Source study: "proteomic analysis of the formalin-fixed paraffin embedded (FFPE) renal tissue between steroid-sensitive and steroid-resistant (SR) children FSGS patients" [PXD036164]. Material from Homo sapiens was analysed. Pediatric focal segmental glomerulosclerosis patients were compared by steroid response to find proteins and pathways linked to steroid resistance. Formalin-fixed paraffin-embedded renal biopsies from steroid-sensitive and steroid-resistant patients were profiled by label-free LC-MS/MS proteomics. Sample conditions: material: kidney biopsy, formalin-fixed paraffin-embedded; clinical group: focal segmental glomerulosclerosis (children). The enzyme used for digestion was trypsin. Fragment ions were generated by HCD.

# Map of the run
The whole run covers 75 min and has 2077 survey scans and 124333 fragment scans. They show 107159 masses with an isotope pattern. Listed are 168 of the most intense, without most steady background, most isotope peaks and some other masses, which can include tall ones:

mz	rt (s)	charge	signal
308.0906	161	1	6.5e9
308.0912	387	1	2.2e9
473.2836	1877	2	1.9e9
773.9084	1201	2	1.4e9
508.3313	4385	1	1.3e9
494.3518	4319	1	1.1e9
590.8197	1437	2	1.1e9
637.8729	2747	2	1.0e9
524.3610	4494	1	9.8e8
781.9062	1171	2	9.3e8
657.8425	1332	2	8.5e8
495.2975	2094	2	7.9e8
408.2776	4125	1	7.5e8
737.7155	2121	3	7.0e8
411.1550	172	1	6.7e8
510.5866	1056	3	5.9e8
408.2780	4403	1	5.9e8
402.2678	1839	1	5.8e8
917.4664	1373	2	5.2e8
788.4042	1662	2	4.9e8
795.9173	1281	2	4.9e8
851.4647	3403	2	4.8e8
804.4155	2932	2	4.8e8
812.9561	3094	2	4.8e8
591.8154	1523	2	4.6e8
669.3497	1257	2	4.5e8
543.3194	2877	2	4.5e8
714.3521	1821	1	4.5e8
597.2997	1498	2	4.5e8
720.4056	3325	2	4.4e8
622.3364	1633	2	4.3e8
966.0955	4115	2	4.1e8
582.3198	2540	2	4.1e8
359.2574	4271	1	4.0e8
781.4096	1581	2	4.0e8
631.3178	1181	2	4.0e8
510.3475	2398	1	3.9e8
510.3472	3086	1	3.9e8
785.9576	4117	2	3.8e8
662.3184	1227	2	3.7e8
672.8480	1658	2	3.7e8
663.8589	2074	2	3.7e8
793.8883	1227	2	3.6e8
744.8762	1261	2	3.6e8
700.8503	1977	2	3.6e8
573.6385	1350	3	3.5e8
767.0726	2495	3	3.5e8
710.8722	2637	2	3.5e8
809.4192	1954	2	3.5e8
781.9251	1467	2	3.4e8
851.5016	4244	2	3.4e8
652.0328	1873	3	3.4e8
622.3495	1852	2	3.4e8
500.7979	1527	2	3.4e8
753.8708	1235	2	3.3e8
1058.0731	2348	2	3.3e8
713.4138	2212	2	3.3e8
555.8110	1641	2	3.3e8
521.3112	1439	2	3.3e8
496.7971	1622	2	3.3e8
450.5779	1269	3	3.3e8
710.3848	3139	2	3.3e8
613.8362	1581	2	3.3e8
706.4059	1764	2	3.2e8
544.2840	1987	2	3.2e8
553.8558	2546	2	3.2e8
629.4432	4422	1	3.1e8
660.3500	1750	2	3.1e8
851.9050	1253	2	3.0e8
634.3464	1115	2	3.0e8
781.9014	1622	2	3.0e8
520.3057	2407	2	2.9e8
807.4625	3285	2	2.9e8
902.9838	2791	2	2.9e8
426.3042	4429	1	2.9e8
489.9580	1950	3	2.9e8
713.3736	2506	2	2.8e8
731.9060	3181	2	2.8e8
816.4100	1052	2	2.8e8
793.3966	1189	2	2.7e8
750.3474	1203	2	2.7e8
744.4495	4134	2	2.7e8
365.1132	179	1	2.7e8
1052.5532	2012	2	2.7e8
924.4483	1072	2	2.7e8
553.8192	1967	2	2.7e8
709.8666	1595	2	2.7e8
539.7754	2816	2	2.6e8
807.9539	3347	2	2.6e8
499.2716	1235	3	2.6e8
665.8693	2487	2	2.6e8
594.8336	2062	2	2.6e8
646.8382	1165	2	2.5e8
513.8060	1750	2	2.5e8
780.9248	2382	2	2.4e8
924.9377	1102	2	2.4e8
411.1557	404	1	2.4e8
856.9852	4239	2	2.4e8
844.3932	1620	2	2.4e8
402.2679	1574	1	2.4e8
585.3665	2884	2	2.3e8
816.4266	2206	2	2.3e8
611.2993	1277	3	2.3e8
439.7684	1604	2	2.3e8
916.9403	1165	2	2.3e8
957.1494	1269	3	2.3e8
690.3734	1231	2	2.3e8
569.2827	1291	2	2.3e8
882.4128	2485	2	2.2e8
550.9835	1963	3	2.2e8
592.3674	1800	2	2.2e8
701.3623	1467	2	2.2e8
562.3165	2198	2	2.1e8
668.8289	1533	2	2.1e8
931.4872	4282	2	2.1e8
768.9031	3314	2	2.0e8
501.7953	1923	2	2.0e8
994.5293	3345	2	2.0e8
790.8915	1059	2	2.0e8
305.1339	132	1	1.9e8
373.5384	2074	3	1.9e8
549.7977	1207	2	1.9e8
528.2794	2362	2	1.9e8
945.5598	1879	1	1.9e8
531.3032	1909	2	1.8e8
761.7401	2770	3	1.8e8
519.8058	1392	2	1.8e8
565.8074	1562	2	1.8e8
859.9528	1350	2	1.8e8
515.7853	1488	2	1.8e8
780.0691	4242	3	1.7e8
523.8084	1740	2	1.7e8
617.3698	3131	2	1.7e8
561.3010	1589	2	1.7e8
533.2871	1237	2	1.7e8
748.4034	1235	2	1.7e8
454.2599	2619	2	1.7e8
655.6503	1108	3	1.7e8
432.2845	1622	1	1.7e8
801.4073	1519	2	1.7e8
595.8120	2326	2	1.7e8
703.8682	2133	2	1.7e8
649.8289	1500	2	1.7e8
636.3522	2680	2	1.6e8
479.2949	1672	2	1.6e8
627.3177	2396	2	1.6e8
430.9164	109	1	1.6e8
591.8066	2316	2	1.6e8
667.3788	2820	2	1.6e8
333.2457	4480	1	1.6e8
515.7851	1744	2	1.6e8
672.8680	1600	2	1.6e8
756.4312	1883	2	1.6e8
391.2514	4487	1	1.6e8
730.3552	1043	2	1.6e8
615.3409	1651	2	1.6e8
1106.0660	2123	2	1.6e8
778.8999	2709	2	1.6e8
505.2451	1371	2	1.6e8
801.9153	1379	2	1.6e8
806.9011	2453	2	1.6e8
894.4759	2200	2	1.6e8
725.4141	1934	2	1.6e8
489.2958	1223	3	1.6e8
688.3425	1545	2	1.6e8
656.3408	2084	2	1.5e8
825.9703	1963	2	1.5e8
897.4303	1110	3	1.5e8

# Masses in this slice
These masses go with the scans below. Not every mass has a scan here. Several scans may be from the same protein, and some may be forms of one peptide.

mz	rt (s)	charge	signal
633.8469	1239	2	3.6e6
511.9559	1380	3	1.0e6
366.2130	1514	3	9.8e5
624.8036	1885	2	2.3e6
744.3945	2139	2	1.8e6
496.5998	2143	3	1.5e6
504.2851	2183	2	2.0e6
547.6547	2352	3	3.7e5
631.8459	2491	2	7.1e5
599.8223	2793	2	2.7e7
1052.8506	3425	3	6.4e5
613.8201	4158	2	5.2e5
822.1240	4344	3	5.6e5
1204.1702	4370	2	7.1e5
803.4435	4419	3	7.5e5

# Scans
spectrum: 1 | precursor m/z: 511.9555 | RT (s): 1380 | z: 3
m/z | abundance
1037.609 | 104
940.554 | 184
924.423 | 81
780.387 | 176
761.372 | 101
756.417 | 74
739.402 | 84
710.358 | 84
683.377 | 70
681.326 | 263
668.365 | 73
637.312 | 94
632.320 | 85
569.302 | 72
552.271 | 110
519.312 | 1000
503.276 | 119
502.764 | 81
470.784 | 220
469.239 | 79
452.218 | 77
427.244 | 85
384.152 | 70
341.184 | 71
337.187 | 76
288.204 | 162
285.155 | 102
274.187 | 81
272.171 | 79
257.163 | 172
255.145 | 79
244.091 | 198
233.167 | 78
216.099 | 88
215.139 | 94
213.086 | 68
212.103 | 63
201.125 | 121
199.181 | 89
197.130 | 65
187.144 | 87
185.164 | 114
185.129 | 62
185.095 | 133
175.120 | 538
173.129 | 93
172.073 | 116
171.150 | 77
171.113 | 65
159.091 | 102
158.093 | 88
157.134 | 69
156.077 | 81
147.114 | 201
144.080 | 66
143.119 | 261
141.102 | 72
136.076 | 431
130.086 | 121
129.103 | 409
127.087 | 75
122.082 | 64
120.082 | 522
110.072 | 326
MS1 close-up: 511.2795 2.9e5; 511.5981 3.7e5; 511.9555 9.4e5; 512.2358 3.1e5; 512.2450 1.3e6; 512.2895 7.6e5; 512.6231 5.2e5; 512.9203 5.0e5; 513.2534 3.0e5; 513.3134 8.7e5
Assignments:
- y1-NH3, 158.093
- y1, 175.120
- a2, 185.095
- b2, 213.086
- y2-NH3, 257.163
- y2, 274.187
- internal NGL, 285.155
- b4, 384.152
- y8^2, 470.784
- y9^2, 519.312
- y8, 940.554
- y9, 1037.609
Best hit: DPNGLPPEAQKIVR
Match probability: 90%

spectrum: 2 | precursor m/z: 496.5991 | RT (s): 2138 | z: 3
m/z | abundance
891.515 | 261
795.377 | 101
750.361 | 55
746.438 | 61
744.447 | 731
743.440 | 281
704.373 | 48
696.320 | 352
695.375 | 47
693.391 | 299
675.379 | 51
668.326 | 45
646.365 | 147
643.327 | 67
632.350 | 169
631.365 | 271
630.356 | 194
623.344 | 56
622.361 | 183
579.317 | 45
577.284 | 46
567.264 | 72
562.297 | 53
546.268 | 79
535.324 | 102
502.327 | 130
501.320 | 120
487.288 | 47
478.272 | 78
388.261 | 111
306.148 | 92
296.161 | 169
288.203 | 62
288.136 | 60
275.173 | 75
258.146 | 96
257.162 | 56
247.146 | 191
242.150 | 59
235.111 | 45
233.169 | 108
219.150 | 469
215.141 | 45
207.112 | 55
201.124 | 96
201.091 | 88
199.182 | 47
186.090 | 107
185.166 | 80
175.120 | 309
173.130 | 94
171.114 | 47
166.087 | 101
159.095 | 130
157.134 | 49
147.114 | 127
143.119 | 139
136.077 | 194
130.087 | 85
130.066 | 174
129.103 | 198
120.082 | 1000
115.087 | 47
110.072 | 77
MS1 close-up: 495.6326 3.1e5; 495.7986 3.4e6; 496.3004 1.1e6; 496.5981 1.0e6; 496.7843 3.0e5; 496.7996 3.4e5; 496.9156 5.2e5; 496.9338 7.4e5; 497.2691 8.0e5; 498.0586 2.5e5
Assignments:
- imm(F), 120.082
- y1-H2O, 129.103
- y1-NH3, 130.087
- imm(Y), 136.077
- y1, 147.114
- y2-H2O, 257.162
- y2-NH3, 258.146
- y2, 275.173
- internal ASF-H2O, 288.136
- internal ASF, 306.148
- y3, 388.261
- y4, 535.324
- y5, 622.361
- a5, 668.326
- y6-H2O, 675.379
- y6, 693.391
- b5, 696.320
- b6, 795.377
Best hit: M(+15.99)K(+14.02)YWGVASFLQK
Match probability: 60%
Alternative assignments: MK(+14.02)YW(+15.99)GVASFLQK (prob. 25%); none of these (prob. 15%)
Same sequence; the site is what is uncertain.

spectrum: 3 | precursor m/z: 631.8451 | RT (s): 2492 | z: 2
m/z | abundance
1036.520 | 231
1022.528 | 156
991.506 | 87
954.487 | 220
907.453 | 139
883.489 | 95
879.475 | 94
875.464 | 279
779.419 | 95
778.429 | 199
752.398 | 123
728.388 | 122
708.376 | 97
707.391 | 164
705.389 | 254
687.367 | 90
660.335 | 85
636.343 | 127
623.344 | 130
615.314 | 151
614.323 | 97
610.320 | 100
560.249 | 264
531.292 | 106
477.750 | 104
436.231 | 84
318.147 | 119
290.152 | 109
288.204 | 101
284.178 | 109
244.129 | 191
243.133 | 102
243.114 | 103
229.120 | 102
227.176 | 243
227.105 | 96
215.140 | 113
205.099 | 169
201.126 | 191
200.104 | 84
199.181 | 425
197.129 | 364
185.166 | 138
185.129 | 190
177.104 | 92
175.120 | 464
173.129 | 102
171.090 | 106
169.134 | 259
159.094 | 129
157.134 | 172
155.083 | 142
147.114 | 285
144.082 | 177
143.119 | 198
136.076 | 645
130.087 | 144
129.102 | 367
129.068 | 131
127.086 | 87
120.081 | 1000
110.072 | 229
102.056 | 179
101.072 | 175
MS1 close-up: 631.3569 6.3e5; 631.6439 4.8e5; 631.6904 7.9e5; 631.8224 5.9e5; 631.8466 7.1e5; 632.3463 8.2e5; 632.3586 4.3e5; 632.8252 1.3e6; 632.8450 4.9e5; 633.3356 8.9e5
Assignments:
- imm(E), 102.056
- imm(F), 120.081
- y1, 175.120
- a2, 199.181
- b2, 227.176
- y3, 436.231
- y5, 636.343
- y6, 707.391
- y7, 778.429
- y8, 907.453
- y9, 1036.520
Best hit: LLEEAASLFNR
Match probability: 99%

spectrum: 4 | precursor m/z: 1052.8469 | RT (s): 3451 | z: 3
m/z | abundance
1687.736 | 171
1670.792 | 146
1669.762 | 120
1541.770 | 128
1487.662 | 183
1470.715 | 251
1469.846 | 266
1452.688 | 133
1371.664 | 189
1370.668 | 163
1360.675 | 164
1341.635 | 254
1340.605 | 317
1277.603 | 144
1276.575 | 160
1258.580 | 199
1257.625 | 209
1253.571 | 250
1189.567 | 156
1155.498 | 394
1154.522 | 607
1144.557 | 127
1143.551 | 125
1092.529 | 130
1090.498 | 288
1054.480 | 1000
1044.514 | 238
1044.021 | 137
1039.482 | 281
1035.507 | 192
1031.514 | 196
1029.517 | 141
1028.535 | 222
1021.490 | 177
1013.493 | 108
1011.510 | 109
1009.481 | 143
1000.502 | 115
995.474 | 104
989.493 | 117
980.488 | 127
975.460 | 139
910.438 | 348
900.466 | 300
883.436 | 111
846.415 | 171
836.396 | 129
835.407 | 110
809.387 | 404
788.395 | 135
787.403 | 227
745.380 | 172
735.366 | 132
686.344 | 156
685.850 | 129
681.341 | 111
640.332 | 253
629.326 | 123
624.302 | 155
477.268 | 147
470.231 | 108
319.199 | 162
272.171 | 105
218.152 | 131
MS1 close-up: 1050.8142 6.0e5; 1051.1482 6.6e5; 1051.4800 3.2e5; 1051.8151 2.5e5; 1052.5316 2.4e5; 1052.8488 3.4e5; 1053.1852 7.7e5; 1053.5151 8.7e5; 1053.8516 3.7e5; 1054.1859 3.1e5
Assignments:
- y2, 218.152
- y3, 319.199
- b4, 470.231
- y5, 477.268
- y6, 624.302
- b6, 640.332
- b12^2, 685.850
- b7, 787.403
- y8, 809.387
- b8, 900.466
- y9, 910.438
- b9-NH3, 1011.510
- b9, 1028.535
- prec-CH4SO^3, 1031.514
- y10, 1039.482
- y11-CH4SO, 1090.498
- b10, 1143.551
- b10+i, 1144.557
- y11, 1154.522
- y12-CH4SO, 1189.567
- y12, 1253.571
- b11, 1257.625
- b23-NH3^2, 1258.580
- y13, 1340.605
- b12, 1370.668
- b12+i, 1371.664
- y14, 1487.662
- y16-H2O, 1669.762
- y16, 1687.736
Best hit: KDPEGLFLQDNIVAEFSVDETGQM(+15.99)SATAK
Match probability: 99%

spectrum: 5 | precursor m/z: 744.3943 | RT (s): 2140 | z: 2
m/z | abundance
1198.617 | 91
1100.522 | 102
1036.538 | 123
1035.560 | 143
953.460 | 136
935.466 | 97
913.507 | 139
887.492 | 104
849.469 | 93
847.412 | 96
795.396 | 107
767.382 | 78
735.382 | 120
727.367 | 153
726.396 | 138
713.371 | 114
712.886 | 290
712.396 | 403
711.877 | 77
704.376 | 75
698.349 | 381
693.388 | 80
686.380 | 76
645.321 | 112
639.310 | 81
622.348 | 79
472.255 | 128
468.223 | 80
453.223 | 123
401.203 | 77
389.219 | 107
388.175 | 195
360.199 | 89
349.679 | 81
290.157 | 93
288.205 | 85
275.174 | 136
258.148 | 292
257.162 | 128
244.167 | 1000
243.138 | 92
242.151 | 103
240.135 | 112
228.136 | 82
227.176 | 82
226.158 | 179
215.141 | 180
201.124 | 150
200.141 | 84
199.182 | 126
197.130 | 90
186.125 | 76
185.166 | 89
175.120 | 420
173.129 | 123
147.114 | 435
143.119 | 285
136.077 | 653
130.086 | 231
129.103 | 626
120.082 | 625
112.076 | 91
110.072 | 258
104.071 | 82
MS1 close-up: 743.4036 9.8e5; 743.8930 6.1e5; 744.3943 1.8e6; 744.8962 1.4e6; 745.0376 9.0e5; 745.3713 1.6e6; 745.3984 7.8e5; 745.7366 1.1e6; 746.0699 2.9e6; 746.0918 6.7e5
Assignments:
- imm(F), 120.082
- y1-H2O, 129.103
- y1-NH3, 130.086
- imm(Y), 136.077
- y1, 147.114
- internal GVA, 228.136
- y2-H2O, 257.162
- y2-NH3, 258.148
- y2, 275.174
- b2, 290.157
- b3-CH4SO, 389.219
- b3, 453.223
- b8-H2O^2, 468.223
- y5, 622.348
- y6, 693.388
- prec-CH4SO^2, 712.396
- prec-H2O^2, 735.382
- b6, 795.396
- y8, 849.469
- b8, 953.460
- y9, 1035.560
- b9, 1100.522
- y10, 1198.617
Best hit: M(+15.99)K(+14.02)YWGVASFLQK
Match probability: 90%

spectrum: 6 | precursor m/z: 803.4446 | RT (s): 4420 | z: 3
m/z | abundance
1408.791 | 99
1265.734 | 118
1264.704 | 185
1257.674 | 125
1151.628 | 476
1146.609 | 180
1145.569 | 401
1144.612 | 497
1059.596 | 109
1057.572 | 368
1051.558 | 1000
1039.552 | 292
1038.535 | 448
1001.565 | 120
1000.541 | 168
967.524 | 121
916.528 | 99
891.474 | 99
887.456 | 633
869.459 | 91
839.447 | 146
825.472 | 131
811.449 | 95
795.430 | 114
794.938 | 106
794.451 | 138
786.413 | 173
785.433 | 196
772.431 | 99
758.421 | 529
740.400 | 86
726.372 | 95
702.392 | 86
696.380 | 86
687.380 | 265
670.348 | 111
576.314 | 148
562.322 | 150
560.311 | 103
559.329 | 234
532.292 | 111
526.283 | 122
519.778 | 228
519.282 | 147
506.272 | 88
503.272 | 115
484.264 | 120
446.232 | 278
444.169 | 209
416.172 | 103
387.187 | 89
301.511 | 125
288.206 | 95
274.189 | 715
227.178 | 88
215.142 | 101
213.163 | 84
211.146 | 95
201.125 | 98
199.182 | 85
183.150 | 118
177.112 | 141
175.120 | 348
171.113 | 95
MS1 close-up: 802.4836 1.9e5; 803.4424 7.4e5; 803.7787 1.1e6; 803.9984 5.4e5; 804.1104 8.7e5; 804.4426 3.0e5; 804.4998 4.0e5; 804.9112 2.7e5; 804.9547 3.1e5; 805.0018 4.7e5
Assignments:
- internal GI, 171.113
- y1, 175.120
- internal LI-CO, 199.182
- internal IS, 201.125
- internal LI, 227.178
- y2, 274.189
- internal SGIE, 387.187
- y4, 446.232
- b10^2, 519.778
- y5, 559.329
- b11^2, 576.314
- y6-NH3, 670.348
- y6, 687.380
- b14-NH3^2, 696.380
- y7-H2O, 740.400
- y7, 758.421
- y15^2, 785.433
- a8, 811.449
- b8, 839.447
- y8-H2O, 869.459
- y8, 887.456
- y9, 1000.541
- b10, 1038.535
- y10-H2O, 1039.552
- y10, 1057.572
- y11, 1144.612
- b11, 1151.628
- y12, 1257.674
- b12, 1264.704
Best hit: FGAQ(+0.98)LAHIQALISGIEAQLGDVR
Match probability: 90%

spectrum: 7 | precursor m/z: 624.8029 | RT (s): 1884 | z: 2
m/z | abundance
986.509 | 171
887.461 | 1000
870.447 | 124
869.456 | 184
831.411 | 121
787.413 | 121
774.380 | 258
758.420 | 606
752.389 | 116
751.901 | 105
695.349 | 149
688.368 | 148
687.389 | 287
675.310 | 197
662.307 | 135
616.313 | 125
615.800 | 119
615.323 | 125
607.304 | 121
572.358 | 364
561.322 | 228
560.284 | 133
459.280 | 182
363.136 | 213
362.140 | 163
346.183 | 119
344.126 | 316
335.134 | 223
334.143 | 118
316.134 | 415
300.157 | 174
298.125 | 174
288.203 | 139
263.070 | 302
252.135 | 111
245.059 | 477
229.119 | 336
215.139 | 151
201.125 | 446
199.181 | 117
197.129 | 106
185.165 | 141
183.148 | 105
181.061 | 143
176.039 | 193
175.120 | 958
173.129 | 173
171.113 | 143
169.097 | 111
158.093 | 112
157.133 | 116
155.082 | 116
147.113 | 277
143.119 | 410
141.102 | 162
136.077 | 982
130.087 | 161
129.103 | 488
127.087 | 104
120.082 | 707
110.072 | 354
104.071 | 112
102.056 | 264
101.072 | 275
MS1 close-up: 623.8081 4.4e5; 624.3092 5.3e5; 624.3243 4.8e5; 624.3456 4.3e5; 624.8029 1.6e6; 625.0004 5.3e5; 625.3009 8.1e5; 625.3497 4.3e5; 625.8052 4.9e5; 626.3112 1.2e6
Assignments:
- imm(E), 102.056
- y1-NH3, 158.093
- y1, 175.120
- b1, 176.039
- b2-H2O, 245.059
- b2, 263.070
- y2, 288.203
- internal VEA, 300.157
- a3, 334.143
- b3-H2O, 344.126
- b3, 362.140
- y5, 572.358
- prec-H2O^2, 615.800
- y6, 687.389
- y7, 758.420
- y8-H2O, 869.456
- y8-NH3, 870.447
- y8, 887.461
- y9, 986.509
Best hit: (+27.99)-M(+15.99)SVEADINGLR
Match probability: 90%

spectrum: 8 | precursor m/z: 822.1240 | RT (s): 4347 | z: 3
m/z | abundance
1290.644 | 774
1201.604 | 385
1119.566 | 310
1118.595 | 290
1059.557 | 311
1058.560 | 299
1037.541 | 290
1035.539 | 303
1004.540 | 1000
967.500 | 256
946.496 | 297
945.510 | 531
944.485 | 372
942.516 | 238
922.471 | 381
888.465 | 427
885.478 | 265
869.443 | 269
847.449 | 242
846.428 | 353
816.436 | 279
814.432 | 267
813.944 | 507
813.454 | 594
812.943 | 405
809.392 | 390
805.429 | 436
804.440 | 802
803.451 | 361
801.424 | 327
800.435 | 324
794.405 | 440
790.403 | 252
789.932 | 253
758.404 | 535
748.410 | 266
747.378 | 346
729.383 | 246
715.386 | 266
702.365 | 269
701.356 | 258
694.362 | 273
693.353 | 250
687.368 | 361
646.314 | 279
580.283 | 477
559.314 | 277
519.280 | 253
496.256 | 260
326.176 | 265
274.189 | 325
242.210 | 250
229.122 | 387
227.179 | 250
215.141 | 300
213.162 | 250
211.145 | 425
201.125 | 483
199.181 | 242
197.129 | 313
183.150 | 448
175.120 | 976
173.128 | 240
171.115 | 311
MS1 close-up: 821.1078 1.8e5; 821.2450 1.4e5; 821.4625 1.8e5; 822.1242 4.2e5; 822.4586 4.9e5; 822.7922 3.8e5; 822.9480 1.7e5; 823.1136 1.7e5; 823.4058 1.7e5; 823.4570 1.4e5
Assignments:
- y1, 175.120
- y2, 274.189
- b10^2, 519.280
- y5, 559.314
- y6, 687.368
- y7, 758.404
- y15-NH3^2, 805.429
- y15^2, 813.944
- prec-NH3^3, 816.436
- y8, 944.485
- b10, 1037.541
- y11, 1201.604
Best hit: FGAQLAHIQALISGIE(+57.02)AQLGDVR
Match probability: 40%
Alternative assignments: none of these (prob. 60%)

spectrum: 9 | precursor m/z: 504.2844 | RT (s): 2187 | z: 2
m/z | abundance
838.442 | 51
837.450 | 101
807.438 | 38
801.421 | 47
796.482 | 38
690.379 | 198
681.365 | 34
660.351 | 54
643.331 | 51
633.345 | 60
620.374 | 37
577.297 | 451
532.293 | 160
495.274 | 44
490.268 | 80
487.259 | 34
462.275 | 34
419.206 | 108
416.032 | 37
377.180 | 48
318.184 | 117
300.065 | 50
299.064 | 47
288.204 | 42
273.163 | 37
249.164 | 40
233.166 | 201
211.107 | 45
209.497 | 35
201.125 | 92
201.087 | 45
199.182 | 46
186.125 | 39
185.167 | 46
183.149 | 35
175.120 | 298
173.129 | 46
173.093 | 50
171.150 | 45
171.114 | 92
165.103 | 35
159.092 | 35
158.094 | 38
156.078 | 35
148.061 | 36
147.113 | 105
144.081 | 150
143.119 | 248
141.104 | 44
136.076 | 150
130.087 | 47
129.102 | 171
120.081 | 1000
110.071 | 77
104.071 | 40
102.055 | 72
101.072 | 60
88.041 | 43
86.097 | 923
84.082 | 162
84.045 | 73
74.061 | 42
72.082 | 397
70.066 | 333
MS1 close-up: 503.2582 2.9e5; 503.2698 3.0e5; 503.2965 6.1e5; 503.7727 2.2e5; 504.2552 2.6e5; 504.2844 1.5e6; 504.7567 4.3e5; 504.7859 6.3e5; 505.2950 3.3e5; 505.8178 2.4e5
Assignments:
- imm(L/I), 86.097
- imm(D), 88.041
- imm(F), 120.081
- a2, 143.119
- y1-NH3, 158.094
- b2, 171.114
- internal IS-CO, 173.129
- y1, 175.120
- internal IS, 201.125
- b3, 318.184
- y3, 377.180
- y4, 490.268
- prec-H2O^2, 495.274
- y5, 577.297
- y6, 690.379
- y7, 837.450
Best hit: GLFISISDR
Match probability: 99%

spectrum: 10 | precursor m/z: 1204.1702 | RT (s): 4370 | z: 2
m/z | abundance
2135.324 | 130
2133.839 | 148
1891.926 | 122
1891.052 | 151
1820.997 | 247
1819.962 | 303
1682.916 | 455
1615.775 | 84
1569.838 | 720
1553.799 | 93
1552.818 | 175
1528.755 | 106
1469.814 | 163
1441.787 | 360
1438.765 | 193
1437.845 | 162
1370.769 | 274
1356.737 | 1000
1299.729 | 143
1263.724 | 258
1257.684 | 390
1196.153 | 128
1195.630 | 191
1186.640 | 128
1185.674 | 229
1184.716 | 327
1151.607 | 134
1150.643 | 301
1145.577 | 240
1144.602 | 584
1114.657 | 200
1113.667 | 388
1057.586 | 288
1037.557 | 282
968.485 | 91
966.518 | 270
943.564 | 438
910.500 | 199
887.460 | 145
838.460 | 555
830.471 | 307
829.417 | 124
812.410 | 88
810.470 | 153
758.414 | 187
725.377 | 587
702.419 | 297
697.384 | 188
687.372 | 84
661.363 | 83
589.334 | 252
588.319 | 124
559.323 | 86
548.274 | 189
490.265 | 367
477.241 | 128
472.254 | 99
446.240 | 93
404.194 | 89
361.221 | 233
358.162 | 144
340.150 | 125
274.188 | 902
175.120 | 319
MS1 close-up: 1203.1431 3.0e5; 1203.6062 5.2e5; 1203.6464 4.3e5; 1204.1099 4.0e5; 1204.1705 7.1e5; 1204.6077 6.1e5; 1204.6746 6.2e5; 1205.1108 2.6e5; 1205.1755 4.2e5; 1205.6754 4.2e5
Compared with scan 6, this peptide measures about 0.99 Da lighter. Recurring here: that scan's y2, y4, y5, y6, y7, y8, y11 and y12. Moved by the same mass: that scan's b8 to 838.460, b10 to 1037.557, b11 to 1150.643, b12 to 1263.724.
Assignments:
- y1, 175.120
- y2, 274.188
- b4, 404.194
- y4, 446.240
- y5, 559.323
- b6, 588.319
- y6, 687.372
- a7, 697.384
- b7, 725.377
- y7, 758.414
- a8, 810.470
- b8, 838.460
- y8, 887.460
- y17^2, 910.500
- b9, 966.518
- b10, 1037.557
- y20-H2O^2, 1057.586
- y11, 1144.602
- b11, 1150.643
- y12, 1257.684
- b12, 1263.724
- y13, 1370.769
- y18, 1891.052
Best hit: FGAQLAHIQALISGIEAQLGDVR
Match probability: 99%

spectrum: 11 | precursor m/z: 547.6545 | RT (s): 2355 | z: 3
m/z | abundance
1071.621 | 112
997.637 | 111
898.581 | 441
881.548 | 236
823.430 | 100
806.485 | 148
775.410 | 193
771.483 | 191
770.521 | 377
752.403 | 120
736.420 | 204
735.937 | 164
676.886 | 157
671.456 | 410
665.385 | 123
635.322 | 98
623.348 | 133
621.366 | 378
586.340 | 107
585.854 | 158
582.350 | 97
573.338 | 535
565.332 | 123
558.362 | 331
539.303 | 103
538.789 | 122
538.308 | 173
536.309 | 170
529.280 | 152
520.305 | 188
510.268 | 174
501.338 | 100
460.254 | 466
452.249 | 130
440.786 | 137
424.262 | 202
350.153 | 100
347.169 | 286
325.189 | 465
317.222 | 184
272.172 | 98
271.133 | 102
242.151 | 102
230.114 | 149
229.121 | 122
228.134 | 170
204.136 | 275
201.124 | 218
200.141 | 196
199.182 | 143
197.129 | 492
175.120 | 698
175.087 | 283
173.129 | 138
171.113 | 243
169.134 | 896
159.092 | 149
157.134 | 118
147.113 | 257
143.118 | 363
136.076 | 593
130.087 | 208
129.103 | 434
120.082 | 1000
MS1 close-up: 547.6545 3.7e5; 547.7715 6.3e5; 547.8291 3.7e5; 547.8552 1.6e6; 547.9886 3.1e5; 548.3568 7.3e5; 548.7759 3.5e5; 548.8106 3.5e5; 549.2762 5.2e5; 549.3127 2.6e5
Assignments:
- a2, 143.118
- b2, 171.113
- y1, 175.120
- y9^2, 536.309
- y10^2, 585.854
- y11^2, 621.366
- y12-NH3^2, 676.886
- y9, 1071.621
Best hit: VATQAVEDVLNIAK(+14.02)R
Match probability: 25%
Alternative assignments: VATQAVE(+14.02)DVLNIAKR (prob. 5%); VATQAVED(+14.02)VLNIAKR (prob. 5%); none of these (prob. 65%)
Same sequence; the site is what is uncertain.

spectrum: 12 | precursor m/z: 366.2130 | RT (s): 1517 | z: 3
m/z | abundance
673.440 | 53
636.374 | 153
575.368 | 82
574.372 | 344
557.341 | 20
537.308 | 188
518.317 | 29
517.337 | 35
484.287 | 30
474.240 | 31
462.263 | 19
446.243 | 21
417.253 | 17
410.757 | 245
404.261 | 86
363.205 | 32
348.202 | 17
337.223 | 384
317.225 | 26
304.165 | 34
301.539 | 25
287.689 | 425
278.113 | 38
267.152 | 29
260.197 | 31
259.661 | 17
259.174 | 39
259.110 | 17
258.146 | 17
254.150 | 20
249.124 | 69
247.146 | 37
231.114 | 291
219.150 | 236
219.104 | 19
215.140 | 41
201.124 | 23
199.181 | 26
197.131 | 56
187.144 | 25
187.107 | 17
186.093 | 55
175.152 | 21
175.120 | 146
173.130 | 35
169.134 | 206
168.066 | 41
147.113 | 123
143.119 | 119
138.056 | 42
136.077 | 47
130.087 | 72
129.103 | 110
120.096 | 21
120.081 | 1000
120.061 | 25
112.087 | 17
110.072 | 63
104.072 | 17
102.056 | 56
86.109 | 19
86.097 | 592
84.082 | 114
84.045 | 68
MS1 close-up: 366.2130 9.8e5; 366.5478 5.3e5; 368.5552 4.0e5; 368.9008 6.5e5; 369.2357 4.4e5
Assignments:
- imm(E-H2O), 84.045
- imm(L/I), 86.097
- a1, 102.056
- imm(R-NH3), 112.087
- imm(F), 120.081
- internal LS-CO, 173.130
- y1, 175.120
- internal LS, 201.124
- internal FV-CO, 219.150
- internal FV, 247.146
- a2, 249.124
- internal GLS, 258.146
- b2-H2O, 259.110
- y4^2, 259.174
- y5^2, 287.689
- internal FVG, 304.165
- y2, 317.225
- y6^2, 337.223
- y3, 404.261
- y7^2, 410.757
- internal FVGL, 417.253
- y8^2, 484.287
- y4, 517.337
- y5-NH3, 557.341
- y5, 574.372
- y6, 673.440
Best hit: EFFVGLSK(+14.02)R
Match probability: 90%

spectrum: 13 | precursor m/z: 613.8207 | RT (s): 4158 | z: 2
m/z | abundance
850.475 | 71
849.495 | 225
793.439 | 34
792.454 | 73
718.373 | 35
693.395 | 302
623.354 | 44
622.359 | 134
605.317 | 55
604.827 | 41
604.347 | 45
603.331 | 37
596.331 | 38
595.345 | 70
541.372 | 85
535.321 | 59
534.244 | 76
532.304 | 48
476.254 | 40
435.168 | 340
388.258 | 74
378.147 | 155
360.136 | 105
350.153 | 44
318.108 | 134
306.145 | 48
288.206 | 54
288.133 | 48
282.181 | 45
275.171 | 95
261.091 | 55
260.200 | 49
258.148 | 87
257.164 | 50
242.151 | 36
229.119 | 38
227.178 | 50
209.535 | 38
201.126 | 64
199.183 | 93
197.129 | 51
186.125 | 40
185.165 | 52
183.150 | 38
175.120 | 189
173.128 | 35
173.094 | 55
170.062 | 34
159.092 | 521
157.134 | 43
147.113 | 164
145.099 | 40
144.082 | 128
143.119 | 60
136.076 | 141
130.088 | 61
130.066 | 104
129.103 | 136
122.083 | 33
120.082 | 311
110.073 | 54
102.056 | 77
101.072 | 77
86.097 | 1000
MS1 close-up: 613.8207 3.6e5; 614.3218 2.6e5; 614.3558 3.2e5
Relative to scan 5, the neutral mass is about 261.15 Da lighter. Shared peaks include scan 5's y1, y2, y5 and y6. Moved by the same mass: scan 5's b6 to 534.244 (b4 here).
Assignments:
- imm(L/I), 86.097
- imm(Q), 101.072
- imm(F), 120.082
- y1-H2O, 129.103
- y1-NH3, 130.088
- imm(Y), 136.076
- y1, 147.113
- imm(W), 159.092
- internal LQ, 242.151
- y2-H2O, 257.164
- y2-NH3, 258.148
- y2, 275.171
- internal ASF-H2O, 288.133
- internal ASF, 306.145
- a2, 350.153
- b2-H2O, 360.136
- b2, 378.147
- y3, 388.258
- b3, 435.168
- internal SFLQ, 476.254
- b4, 534.244
- y4, 535.321
- y5-H2O, 604.347
- y5, 622.359
- y6, 693.395
- y7, 792.454
- y8, 849.495
Best hit: (+27.99)-YWGVASFLQK
Match probability: 85%
Alternative assignments: none of these (prob. 15%)

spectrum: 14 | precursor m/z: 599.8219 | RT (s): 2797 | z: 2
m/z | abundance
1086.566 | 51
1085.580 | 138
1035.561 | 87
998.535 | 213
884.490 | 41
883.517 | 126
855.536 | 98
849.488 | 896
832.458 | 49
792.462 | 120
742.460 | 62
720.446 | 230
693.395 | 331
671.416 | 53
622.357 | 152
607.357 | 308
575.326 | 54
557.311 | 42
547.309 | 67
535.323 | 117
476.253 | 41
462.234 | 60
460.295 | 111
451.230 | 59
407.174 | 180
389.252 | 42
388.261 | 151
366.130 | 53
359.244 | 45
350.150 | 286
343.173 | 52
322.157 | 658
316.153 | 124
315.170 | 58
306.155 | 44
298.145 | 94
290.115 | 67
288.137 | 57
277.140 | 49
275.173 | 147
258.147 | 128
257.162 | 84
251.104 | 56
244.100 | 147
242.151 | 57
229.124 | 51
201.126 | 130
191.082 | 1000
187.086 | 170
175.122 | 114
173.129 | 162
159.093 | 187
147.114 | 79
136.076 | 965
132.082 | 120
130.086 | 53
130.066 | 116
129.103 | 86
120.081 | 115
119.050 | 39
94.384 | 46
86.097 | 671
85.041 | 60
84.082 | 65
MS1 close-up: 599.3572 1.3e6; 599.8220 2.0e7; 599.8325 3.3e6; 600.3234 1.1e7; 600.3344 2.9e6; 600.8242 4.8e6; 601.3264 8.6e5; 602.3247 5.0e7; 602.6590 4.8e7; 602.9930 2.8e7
Relative to scan 13, this peptide measures about 28.00 Da lighter. The peaks in common include that scan's y1, y2, y3, y4, y5, y6, y7 and y8. Moved by the same mass: scan 13's b2 to 350.150, b3 to 407.174.
Assignments:
- imm(K-NH3), 84.082
- imm(L/I), 86.097
- imm(F), 120.081
- y1-H2O, 129.103
- y1-NH3, 130.086
- imm(Y), 136.076
- y1, 147.114
- imm(W), 159.093
- internal LQ, 242.151
- y2-H2O, 257.162
- y2-NH3, 258.147
- y2, 275.173
- internal GVAS, 315.170
- a2, 322.157
- b2, 350.150
- y3, 388.261
- b3, 407.174
- internal SFLQ, 476.253
- y4, 535.323
- y5, 622.357
- y6, 693.395
- y7, 792.462
- y8-NH3, 832.458
- y8, 849.488
- y9, 1035.561
Best hit: YWGVASFLQK
Match probability: 99%
Further peaks fit a co-eluting peptide: LSDYLFTLAR/2 at m/z 599.83, with b2 201.126, b3 316.153, y3 359.244, y5 607.357, y6 720.446, y8 998.535

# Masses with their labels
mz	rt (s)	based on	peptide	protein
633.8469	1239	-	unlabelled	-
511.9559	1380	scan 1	DPNGLPPEAQKIVR	RBP4
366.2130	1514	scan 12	EFFVGLSK(+14.02)R	DDAH1
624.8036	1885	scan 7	(+27.99)-M(+15.99)SVEADINGLR	KRT19 (or a close relative)
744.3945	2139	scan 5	M(+15.99)K(+14.02)YWGVASFLQK	RBP4
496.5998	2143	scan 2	M(+15.99)K(+14.02)YWGVASFLQK (site uncertain)	RBP4
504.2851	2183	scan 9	GLFISISDR	ME2
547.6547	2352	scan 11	VATQAVEDVLNIAK(+14.02)R (only a guess)	NADK2, if the peptide is right
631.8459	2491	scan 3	LLEEAASLFNR	SYNE3
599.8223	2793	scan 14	YWGVASFLQK	RBP4
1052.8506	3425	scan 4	KDPEGLFLQDNIVAEFSVDETGQM(+15.99)SATAK	RBP4
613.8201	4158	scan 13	(+27.99)-YWGVASFLQK	RBP4
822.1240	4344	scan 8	FGAQLAHIQALISGIE(+57.02)AQLGDVR (only a guess)	KRT19 (or a close relative), if the peptide is right
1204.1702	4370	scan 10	FGAQLAHIQALISGIEAQLGDVR	KRT19 (or a close relative)
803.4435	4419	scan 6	FGAQ(+0.98)LAHIQALISGIEAQLGDVR	KRT19 (or a close relative)

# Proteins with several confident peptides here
- Scans 1, 2, 4, 5, 13 and 14: 4 peptides of Retinol-binding protein 4 (RBP4, P02753). These scans cover residues 48-76, 106-117 and 158-171 of its 201 residues.
- Scans 6, 7 and 10: 2 peptides of Keratin, type I cytoskeletal 19 (KRT19, P08727). These scans cover residues 177-187 and 331-353 of its 400 residues. 1 of the peptides could also come from a close relative. Scan 8 may belong here too.